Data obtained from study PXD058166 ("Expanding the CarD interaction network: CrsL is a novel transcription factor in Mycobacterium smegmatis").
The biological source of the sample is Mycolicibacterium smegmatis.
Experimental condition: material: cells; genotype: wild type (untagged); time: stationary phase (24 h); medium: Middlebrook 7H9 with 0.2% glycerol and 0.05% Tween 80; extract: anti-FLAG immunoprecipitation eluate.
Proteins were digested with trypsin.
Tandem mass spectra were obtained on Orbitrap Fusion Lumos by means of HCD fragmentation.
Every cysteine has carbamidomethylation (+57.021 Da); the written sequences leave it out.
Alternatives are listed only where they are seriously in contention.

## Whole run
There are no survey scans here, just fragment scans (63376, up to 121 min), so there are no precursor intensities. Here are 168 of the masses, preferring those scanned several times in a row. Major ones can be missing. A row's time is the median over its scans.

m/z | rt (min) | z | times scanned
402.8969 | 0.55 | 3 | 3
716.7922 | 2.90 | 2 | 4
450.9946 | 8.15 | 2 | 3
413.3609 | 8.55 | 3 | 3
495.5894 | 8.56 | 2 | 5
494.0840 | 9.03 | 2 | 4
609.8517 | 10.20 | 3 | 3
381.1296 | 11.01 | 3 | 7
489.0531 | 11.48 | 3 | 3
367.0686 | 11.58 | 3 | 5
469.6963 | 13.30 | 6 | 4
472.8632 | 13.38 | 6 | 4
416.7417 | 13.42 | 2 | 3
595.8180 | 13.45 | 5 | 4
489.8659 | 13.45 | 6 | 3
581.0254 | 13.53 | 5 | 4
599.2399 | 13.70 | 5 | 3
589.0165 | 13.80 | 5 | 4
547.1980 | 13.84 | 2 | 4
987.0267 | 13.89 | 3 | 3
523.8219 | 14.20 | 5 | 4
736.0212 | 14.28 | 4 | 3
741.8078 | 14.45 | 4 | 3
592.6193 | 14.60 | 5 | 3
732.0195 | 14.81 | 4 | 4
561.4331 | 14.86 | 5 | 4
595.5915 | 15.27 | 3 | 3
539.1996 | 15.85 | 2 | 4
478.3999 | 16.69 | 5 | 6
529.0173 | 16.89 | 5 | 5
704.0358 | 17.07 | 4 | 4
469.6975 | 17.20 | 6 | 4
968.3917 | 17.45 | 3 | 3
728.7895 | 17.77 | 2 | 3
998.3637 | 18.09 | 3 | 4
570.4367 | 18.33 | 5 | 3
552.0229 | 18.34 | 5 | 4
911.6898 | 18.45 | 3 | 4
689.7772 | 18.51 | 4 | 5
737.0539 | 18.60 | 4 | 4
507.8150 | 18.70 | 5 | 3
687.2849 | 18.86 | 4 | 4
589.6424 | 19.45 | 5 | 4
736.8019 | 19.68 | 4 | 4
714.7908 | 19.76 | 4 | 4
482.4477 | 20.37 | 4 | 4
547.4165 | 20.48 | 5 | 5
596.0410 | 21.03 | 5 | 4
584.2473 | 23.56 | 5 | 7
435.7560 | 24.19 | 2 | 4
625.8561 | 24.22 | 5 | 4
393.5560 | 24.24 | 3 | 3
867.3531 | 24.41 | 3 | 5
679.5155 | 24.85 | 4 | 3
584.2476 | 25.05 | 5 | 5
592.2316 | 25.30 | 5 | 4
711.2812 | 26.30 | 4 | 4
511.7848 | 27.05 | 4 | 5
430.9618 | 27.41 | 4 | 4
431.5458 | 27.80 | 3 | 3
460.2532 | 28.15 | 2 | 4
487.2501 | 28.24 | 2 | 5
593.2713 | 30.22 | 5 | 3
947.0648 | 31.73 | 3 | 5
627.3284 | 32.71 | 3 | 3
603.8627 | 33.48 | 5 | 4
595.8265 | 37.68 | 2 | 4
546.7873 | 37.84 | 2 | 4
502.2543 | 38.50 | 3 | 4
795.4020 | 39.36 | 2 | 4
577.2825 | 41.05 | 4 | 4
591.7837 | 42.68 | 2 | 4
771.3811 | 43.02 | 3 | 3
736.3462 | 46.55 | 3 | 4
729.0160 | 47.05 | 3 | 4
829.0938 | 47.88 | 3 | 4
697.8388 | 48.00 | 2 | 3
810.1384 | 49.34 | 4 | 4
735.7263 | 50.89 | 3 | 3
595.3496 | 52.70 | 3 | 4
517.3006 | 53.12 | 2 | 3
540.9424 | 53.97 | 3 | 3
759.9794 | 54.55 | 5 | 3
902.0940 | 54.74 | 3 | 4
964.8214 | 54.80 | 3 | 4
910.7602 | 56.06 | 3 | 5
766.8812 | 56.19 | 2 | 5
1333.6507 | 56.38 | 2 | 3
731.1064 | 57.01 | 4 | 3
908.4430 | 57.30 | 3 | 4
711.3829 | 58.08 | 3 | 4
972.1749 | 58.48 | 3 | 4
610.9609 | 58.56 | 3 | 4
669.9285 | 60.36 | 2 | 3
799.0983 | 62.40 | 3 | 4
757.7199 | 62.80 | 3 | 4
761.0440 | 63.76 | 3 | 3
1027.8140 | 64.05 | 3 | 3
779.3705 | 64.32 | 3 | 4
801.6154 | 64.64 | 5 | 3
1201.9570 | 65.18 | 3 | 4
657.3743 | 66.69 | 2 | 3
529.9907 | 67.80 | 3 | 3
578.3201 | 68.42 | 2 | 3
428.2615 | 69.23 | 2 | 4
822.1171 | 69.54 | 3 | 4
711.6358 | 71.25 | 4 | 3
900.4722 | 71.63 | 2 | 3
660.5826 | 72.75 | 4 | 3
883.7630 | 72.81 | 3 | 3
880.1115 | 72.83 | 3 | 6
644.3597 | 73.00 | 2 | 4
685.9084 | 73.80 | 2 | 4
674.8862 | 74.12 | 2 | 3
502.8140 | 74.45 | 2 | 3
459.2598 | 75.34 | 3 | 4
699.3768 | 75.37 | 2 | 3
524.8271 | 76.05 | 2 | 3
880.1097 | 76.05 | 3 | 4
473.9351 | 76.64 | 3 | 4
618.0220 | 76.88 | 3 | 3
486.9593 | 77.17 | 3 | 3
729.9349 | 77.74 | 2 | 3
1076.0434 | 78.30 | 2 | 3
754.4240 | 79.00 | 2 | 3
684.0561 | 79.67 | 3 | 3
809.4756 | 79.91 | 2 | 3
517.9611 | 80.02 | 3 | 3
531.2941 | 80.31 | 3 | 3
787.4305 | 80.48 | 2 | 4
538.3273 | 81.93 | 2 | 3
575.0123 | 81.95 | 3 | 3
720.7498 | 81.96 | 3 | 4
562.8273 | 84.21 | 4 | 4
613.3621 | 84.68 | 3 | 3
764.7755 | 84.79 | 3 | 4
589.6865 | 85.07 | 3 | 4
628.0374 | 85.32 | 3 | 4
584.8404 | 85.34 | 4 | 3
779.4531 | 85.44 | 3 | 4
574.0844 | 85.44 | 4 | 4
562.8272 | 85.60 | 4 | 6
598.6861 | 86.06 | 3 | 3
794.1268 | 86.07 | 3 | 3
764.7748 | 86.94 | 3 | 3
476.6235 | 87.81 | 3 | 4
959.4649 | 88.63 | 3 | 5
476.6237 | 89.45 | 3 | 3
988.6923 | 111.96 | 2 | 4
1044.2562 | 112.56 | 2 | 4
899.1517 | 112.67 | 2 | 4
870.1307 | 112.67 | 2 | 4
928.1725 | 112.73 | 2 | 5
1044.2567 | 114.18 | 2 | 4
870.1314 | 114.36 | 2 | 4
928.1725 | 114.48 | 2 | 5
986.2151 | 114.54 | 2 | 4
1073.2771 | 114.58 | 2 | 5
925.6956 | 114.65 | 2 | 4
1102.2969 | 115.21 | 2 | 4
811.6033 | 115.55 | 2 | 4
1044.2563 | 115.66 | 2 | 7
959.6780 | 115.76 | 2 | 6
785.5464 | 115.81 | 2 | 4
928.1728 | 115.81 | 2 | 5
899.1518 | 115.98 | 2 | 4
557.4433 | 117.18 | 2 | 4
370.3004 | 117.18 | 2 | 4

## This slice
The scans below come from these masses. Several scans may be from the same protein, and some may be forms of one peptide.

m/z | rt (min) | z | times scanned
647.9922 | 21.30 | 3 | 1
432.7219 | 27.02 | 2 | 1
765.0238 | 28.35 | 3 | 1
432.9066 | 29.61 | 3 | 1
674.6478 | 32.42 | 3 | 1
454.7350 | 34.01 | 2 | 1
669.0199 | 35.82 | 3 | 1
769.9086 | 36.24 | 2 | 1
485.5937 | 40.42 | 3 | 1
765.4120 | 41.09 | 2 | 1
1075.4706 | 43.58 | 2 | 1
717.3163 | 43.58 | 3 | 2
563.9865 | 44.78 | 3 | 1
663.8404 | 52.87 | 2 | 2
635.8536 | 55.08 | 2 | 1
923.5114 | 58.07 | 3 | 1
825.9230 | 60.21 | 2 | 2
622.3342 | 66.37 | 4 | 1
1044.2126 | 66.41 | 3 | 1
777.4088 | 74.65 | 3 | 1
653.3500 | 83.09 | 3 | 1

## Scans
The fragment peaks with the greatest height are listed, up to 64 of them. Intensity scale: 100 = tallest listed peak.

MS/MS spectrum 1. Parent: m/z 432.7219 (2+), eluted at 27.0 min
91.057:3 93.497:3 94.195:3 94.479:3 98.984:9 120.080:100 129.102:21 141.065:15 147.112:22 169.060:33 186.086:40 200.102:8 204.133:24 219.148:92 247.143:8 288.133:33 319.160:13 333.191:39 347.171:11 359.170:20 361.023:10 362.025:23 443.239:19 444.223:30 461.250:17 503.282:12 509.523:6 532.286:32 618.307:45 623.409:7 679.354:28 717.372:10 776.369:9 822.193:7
Proposed sequence: ANFAQWK
Match confidence: firm, 99%
Next best: none
Peak labels: immonium F = 120.080, y1-H2O = 129.102, y1 = 147.112, b2-NH3 = 169.060, b2 = 186.086, internal AQ = 200.102, y2 = 333.191, internal FAQ = 347.171, y3-H2O = 443.239, y3-NH3 = 444.223, y3 = 461.250, y4 = 532.286, y5 = 679.354, y6-NH3 = 776.369

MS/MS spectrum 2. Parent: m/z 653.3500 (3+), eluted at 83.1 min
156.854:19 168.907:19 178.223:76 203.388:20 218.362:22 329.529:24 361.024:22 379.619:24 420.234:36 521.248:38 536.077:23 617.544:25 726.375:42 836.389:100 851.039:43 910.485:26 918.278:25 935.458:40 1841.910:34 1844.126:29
Proposed sequence: QQDAGLLLALVDTVTMNR
Match confidence: good, 90%
Next best: none
Peak labels: y4 = 521.248, b7 = 726.375, y7 = 836.389, y8 = 935.458

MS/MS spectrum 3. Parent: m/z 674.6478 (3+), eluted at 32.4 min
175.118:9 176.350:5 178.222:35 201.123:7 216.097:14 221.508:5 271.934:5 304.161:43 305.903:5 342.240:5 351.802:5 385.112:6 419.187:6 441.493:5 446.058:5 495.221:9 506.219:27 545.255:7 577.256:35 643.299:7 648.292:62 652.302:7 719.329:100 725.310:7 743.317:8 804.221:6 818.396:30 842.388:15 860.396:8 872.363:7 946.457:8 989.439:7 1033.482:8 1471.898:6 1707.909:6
Proposed sequence: VTTNEESVESQVAAASDER
Match confidence: firm, 99%
Next best: none
Peak labels: y1 = 175.118, b2 = 201.123, internal TN = 216.097, y2 = 304.161, y3 = 419.187, y4 = 506.219, b5 = 545.255, y5 = 577.256, y6 = 648.292, y7 = 719.329, b7-H2O = 743.317, y8 = 818.396, b8-H2O = 842.388, b8 = 860.396, y9 = 946.457, b9 = 989.439, y10 = 1033.482

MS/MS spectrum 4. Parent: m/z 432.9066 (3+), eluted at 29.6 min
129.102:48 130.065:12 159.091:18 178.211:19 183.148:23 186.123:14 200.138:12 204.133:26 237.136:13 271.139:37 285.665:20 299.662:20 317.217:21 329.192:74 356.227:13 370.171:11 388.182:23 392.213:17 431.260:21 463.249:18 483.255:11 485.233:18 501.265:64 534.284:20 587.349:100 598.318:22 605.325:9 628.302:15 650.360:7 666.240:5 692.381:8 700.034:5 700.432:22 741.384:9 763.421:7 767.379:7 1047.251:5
Proposed sequence: VHVGLWAAASASK
Match confidence: good, 90%
Next best: none
Peak labels: y1-H2O = 129.102, immonium W = 159.091, b2 = 237.136, y4 = 392.213, y5 = 463.249, y6 = 534.284, y7 = 605.325, b6 = 692.381, b7 = 763.421
Further peaks fit a co-eluting peptide: GKSDIPIGVNIGK/3 at m/z 433.25, with b2 = 186.123, y2 = 204.133, y3 = 317.217, b4 = 388.182, y4 = 431.260, b5 = 501.265, y6 = 587.349, b6 = 598.318, y7 = 700.432

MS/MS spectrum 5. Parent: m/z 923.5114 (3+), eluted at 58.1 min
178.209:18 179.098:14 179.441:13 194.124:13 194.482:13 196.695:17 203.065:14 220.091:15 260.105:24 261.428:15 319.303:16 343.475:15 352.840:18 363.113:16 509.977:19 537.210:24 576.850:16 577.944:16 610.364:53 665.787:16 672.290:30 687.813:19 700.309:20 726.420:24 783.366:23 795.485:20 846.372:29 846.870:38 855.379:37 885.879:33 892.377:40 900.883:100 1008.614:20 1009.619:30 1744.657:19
Proposed sequence: unknown

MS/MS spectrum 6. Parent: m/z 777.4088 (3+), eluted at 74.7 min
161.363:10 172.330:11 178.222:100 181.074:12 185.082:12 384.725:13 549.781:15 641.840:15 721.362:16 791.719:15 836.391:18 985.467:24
Proposed sequence: TDRQQDAGLLLALVDTVTMNR
Match confidence: good, 90%
Next best: none
Peak labels: b10²⁺ = 549.781, b12²⁺ = 641.840, y6 = 721.362, y7 = 836.391, b9 = 985.467

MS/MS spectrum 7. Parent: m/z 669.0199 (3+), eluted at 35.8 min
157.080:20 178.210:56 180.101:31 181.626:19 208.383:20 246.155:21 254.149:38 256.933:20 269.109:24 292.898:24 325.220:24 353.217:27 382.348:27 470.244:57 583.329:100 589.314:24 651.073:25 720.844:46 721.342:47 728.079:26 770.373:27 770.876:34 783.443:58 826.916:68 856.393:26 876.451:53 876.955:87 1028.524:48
Proposed sequence: GPVVLVGHSMGGMTVLSHAR
Match confidence: good, 90%
Next best: none
Peak labels: y2 = 246.155, b3 = 254.149, a4 = 325.220, b4 = 353.217, y4 = 470.244, y5 = 583.329, y14²⁺ = 720.844, y14²⁺ iso1 = 721.342, y15²⁺ = 770.373, y15²⁺ iso1 = 770.876, y7 = 783.443, y16²⁺ = 826.916, y17²⁺ = 876.451, y17²⁺ iso1 = 876.955, y10 = 1028.524

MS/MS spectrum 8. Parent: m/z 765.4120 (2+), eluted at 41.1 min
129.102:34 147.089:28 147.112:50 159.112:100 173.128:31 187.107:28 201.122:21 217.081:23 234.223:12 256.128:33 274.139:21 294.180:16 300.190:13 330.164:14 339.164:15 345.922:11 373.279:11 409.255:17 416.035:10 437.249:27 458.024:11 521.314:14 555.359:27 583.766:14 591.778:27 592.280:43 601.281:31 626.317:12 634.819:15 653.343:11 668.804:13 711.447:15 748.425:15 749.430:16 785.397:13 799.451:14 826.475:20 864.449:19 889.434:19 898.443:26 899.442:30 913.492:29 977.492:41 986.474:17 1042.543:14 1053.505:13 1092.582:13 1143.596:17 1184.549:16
Proposed sequence: SSVITTDDGVPLAVR
Match confidence: good, 90%
Next best: none
Peak labels: b3-H2O = 256.128, b3 = 274.139, y5 = 555.359, y7 = 711.447, y8 = 826.475, y10 = 1042.543, y11 = 1143.596

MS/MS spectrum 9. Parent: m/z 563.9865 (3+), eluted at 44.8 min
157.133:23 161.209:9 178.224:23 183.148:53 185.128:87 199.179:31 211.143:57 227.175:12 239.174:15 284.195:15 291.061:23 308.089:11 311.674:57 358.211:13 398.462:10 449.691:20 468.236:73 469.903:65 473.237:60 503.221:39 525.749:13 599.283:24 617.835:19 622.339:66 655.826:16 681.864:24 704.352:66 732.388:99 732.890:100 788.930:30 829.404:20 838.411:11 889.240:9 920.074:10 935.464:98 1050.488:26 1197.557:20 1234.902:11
Proposed sequence: LLTQAVRAEYWLAR
Match confidence: good, 90%
Next best: none
Peak labels: a2 = 199.179, b2 = 227.175, y10²⁺ = 617.835, y11²⁺ = 681.864, y12²⁺ = 732.388, y12²⁺ iso1 = 732.890, y13²⁺ = 788.930
Further peaks fit a co-eluting peptide: IAVPLFDPSEPGHVGR/3 at m/z 564.30, with b2 = 185.128, b3 = 284.195, y6 = 622.339, y8 = 838.411, y9 = 935.464, y10 = 1050.488, y11 = 1197.557

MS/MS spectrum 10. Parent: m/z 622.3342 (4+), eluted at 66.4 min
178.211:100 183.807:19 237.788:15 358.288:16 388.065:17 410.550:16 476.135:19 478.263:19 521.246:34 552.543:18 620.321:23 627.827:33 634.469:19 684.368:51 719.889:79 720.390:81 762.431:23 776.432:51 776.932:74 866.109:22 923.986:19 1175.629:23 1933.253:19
Proposed sequence: RTDRQQDAGLLLALVDTVTMNR
Match confidence: good, 90%
Next best: none
Peak labels: y4 = 521.246, y5 = 620.321, b11²⁺ = 627.827, b12²⁺ = 684.368, b13²⁺ = 719.889, b13²⁺ iso1 = 720.390, b14²⁺ = 776.432, b14²⁺ iso1 = 776.932

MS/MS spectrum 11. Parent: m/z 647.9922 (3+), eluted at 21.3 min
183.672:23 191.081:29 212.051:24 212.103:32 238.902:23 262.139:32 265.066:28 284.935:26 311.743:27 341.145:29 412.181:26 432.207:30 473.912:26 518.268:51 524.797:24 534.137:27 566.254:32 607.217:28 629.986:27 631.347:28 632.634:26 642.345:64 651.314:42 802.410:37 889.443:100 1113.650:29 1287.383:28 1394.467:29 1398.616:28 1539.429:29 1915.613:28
Proposed sequence: no peptide assigned

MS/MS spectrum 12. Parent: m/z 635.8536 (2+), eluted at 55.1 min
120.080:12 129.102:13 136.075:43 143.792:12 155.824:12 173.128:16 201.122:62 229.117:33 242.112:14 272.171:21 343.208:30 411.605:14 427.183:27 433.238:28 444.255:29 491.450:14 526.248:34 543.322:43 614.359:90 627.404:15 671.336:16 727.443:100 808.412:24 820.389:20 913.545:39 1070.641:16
Proposed sequence: DLESVLAVTAPR
Match confidence: firm, 99%
Next best: none
Peak labels: a2 = 201.122, b2 = 229.117, y2 = 272.171, y3 = 343.208, b4-H2O = 427.183, y4 = 444.255, b5-H2O = 526.248, y5 = 543.322, y6 = 614.359, y7 = 727.443, y9 = 913.545

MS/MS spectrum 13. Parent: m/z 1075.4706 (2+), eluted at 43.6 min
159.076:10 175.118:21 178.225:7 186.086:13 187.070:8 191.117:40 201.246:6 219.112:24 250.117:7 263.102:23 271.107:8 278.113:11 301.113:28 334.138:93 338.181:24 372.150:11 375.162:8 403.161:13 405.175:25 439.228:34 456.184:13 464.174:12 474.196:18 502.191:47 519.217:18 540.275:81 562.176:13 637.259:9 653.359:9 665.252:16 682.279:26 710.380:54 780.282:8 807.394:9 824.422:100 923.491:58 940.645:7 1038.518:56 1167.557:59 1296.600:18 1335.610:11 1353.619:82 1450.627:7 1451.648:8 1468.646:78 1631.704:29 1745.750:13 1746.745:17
Proposed sequence: AFDANYDGEEDVNGLTTYR
Match confidence: firm, 99%
Next best: none
Peak labels: internal DA-CO = 159.076, y1 = 175.118, internal AN = 186.086, internal DA = 187.070, a2 = 191.117, b2 = 219.112, internal NY-CO = 250.117, internal FD = 263.102, internal NY = 278.113, internal DAN = 301.113, b3 = 334.138, y2 = 338.181, b4 = 405.175, y3 = 439.228, internal DANY = 464.174, b5-NH3 = 502.191, b5 = 519.217, y4 = 540.275, y5 = 653.359, b6-NH3 = 665.252, b6 = 682.279, y6 = 710.380, b7-NH3 = 780.282, y7-NH3 = 807.394, y7 = 824.422, y8 = 923.491, y9 = 1038.518, y10 = 1167.557, y11 = 1296.600, y12-H2O = 1335.610, y12 = 1353.619, y13-H2O = 1450.627, y13 = 1468.646, y14 = 1631.704, y15 = 1745.750, y15 iso1 = 1746.745

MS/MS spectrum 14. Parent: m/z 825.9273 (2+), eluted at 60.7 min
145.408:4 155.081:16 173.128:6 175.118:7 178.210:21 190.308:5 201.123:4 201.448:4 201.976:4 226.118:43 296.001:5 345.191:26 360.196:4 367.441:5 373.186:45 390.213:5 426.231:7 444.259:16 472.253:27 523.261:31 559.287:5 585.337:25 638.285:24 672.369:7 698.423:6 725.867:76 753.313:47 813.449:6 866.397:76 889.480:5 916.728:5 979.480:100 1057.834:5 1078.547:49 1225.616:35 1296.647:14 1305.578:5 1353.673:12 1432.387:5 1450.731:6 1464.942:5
Proposed sequence: LSPGAFVLLDDYANR
Match confidence: firm, 99%
Next best: none
Peak labels: internal PG = 155.081, a2 = 173.128, y1 = 175.118, b2 = 201.123, internal PGA = 226.118, y3 = 360.196, internal PGAF = 373.186, b5 = 426.231, internal PGAFV = 472.253, y4 = 523.261, internal PGAFVL = 585.337, y5 = 638.285, b7 = 672.369, y13²⁺ = 725.867, y6 = 753.313, y7 = 866.397, y8 = 979.480, y9 = 1078.547, y10 = 1225.616, y11 = 1296.647, y12 = 1353.673, y13 = 1450.731

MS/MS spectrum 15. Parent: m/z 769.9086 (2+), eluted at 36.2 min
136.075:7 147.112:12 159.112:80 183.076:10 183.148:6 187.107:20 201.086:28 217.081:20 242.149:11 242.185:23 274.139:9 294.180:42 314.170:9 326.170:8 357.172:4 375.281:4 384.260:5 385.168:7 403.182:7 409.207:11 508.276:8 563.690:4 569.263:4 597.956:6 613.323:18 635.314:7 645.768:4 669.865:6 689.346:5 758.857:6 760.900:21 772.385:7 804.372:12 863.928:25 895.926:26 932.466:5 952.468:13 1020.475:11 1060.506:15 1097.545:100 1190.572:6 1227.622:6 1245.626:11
Proposed sequence: EALKPEVTYVDFK
Match confidence: firm, 99%
Next best: none
Peak labels: immonium Y = 136.075, y1 = 147.112, b2-H2O = 183.076, b2 = 201.086, internal LK = 242.185, y2 = 294.180, b3 = 314.170, b6-NH3²⁺ = 326.170, y3 = 409.207, y4 = 508.276, y10²⁺ = 613.323, y11²⁺ = 669.865, internal PEVTYV = 689.346, precursor-H2O²⁺ = 760.900, y6 = 772.385, y9 = 1097.545, b11-H2O = 1227.622, b11 = 1245.626

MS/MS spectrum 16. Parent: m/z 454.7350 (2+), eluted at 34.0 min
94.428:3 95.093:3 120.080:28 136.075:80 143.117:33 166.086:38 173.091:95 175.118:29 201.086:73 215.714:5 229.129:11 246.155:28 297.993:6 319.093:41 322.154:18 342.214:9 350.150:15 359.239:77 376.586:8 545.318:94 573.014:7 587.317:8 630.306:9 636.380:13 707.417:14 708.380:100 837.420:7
Proposed sequence: AEYWLAR
Match confidence: firm, 99%
Next best: none
Peak labels: immonium Y = 136.075, a2 = 173.091, y1 = 175.118, b2 = 201.086, y2-NH3 = 229.129, y2 = 246.155, internal YW-CO = 322.154, y3-NH3 = 342.214, internal YW = 350.150, y3 = 359.239, y4 = 545.318, y5 = 708.380, y6 = 837.420

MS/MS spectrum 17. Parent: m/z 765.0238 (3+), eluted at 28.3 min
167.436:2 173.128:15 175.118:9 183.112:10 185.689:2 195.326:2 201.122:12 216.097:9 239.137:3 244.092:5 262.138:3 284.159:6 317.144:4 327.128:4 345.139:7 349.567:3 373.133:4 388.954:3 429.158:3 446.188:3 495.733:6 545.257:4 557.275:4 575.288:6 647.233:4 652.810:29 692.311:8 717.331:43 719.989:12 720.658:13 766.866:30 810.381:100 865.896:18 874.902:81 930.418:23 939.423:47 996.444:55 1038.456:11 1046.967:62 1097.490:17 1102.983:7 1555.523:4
Compared with scan 3, this peptide measures about 271.13 Da heavier. Shared peaks include scan 3's b2, b5 and y1. Moved by the same mass: that scan's y2 to 575.288 (y4 here).
Proposed sequence: VTTNEESVESQVAAASDERDR
Match confidence: firm, 99%
Next best: none
Peak labels: a2 = 173.128, y1 = 175.118, b2-H2O = 183.112, b2 = 201.122, internal TN = 216.097, internal NE = 244.092, b3-H2O = 284.159, internal TTN = 317.144, internal TNE-H2O = 327.128, internal TNE = 345.139, internal NEE = 373.133, internal TTNE = 446.188, y9²⁺ = 495.733, b5 = 545.257, y4-H2O = 557.275, y4 = 575.288, y12²⁺ = 652.810, y13²⁺ = 717.331, y14²⁺ = 766.866, y15²⁺ = 810.381, y16-H2O²⁺ = 865.896, y16²⁺ = 874.902, y17-H2O²⁺ = 930.418, y17²⁺ = 939.423, y18²⁺ = 996.444, y19-NH3²⁺ = 1038.456, y19²⁺ = 1046.967, y20²⁺ = 1097.490

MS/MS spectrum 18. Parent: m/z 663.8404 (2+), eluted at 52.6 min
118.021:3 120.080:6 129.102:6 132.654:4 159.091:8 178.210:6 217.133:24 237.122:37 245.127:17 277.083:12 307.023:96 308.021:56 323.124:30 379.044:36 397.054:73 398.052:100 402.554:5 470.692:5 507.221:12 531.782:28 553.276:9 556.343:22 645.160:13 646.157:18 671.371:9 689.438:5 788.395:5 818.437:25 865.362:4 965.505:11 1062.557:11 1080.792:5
Proposed sequence: TYPFFDPIAQK
Match confidence: firm, 99%
Next best: none
Peak labels: immonium F = 120.080, y1-H2O = 129.102, a2 = 237.122, internal PFFD = 507.221, y9²⁺ = 531.782, y5 = 556.343, y6 = 671.371, y7 = 818.437, y8 = 965.505, y9 = 1062.557

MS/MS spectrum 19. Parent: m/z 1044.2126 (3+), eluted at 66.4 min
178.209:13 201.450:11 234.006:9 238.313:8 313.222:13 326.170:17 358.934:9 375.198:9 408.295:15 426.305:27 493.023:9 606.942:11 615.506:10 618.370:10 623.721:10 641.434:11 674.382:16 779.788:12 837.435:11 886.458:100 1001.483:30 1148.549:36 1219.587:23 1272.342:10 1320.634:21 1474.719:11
Proposed sequence: IAKIPLDIDTSLVSDGTATAFDPDSLVAER
Match confidence: good, 90%
Next best: none
Peak labels: b3 = 313.222, internal PLD = 326.170, y3 = 375.198, b4-H2O = 408.295, b4 = 426.305, y6 = 674.382, y8 = 886.458, y9 = 1001.483, y10 = 1148.549, y11 = 1219.587, y12 = 1320.634, y14-H2O = 1474.719

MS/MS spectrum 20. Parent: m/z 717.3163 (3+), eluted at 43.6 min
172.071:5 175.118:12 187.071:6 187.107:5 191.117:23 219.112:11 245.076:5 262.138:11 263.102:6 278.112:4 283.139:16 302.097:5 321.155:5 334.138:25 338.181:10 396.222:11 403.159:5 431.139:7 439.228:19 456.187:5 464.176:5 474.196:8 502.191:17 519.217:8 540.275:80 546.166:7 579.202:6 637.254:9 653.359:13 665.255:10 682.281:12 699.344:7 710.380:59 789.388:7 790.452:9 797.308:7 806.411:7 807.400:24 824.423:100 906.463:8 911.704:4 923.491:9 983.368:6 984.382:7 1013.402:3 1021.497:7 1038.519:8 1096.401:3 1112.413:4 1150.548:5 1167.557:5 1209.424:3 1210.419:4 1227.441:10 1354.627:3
Same neutral mass as scan 13, in a different charge state and at about the same time. Shared peaks include scan 13's y3, y4, y5, y6, y7, y8, y9 and y10.
Proposed sequence: AFDANYDGEEDVNGLTTYR
Match confidence: firm, 99%
Next best: none
Peak labels: internal NG = 172.071, y1 = 175.118, internal DA = 187.071, a2 = 191.117, b2 = 219.112, internal ED = 245.076, internal FD = 263.102, internal NY = 278.112, internal DGE = 302.097, y2-NH3 = 321.155, b3 = 334.138, y2 = 338.181, internal DGEE = 431.139, y3 = 439.228, internal DANY = 464.176, b5-NH3 = 502.191, b5 = 519.217, y4 = 540.275, y5 = 653.359, b6-NH3 = 665.255, b6 = 682.281, y6 = 710.380, b7 = 797.308, y7-H2O = 806.411, y7-NH3 = 807.400, y7 = 824.423, y8-NH3 = 906.463, y8 = 923.491, b9 = 983.368, y9-NH3 = 1021.497, y9 = 1038.519, b10 = 1112.413, y10 = 1167.557, b11-H2O = 1209.424, b11-NH3 = 1210.419, b11 = 1227.441

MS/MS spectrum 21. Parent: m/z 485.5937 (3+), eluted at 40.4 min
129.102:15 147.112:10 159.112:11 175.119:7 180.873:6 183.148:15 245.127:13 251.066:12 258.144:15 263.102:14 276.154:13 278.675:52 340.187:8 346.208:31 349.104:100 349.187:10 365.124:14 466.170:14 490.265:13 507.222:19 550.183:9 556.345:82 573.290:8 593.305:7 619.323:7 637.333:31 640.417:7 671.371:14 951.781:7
Proposed sequence: KTYPFFDPIAQK
Match confidence: firm, 99%
Next best: none
Peak labels: y1-H2O = 129.102, y1 = 147.112, internal PF = 245.127, y2-NH3 = 258.144, internal FD = 263.102, y5²⁺ = 278.675, y3 = 346.208, b4 = 490.265, internal PFFD = 507.222, y5 = 556.345, b5-H2O = 619.323, b5 = 637.333, y6 = 671.371

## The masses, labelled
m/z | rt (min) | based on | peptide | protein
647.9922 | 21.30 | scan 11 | unassigned | -
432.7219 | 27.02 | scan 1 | ANFAQWK | rmt3
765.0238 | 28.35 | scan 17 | VTTNEESVESQVAAASDERDR | Conserved membrane protein (I7G1K3)
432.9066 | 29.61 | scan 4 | VHVGLWAAASASK | rmt3
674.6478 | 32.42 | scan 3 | VTTNEESVESQVAAASDER | Conserved membrane protein (I7G1K3)
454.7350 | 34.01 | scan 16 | AEYWLAR | rmt3
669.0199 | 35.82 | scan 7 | GPVVLVGHSMGGMTVLSHAR | Alpha/beta hydrolase fold protein (I7G4B5)
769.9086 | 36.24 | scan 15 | EALKPEVTYVDFK | Conserved membrane protein (I7G1K3)
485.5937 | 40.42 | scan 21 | KTYPFFDPIAQK | Conserved membrane protein (I7G1K3)
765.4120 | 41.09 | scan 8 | SSVITTDDGVPLAVR | Alpha/beta hydrolase fold protein (I7G4B5)
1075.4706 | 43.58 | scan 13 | AFDANYDGEEDVNGLTTYR | Conserved membrane protein (I7G1K3)
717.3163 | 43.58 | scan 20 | AFDANYDGEEDVNGLTTYR | Conserved membrane protein (I7G1K3)
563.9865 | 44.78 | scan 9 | LLTQAVRAEYWLAR | rmt3
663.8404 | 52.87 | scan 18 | TYPFFDPIAQK | Conserved membrane protein (I7G1K3)
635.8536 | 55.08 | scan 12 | DLESVLAVTAPR | Alpha/beta hydrolase fold protein (I7G4B5)
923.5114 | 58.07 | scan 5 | unassigned | -
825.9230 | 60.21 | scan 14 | LSPGAFVLLDDYANR | rmt3
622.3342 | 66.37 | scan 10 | RTDRQQDAGLLLALVDTVTMNR | Conserved membrane protein (I7G1K3)
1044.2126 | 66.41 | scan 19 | IAKIPLDIDTSLVSDGTATAFDPDSLVAER | Conserved membrane protein (I7G1K3)
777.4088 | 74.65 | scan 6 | TDRQQDAGLLLALVDTVTMNR | Conserved membrane protein (I7G1K3)
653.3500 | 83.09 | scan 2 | QQDAGLLLALVDTVTMNR | Conserved membrane protein (I7G1K3)

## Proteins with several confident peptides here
- Scans 1, 4, 9, 14 and 16: 5 peptides of Rmt3 (rmt3, Q2YHH8). These scans cover residues 45-58, 107-119, 196-202 and 247-261 of its 296 residues.
- Scans 2, 3, 6, 10, 13, 15, 17, 18, 19, 20 and 21: 10 peptides of Conserved membrane protein (MSMEI_0310, I7G1K3). These scans cover residues 32-61, 97-118, 167-197 and 280-313 of its 394 residues.
- Scans 7, 8 and 12: 3 peptides of Alpha/beta hydrolase fold protein (MSMEI_1538, I7G4B5). These scans cover residues 51-65 and 133-164 of its 361 residues.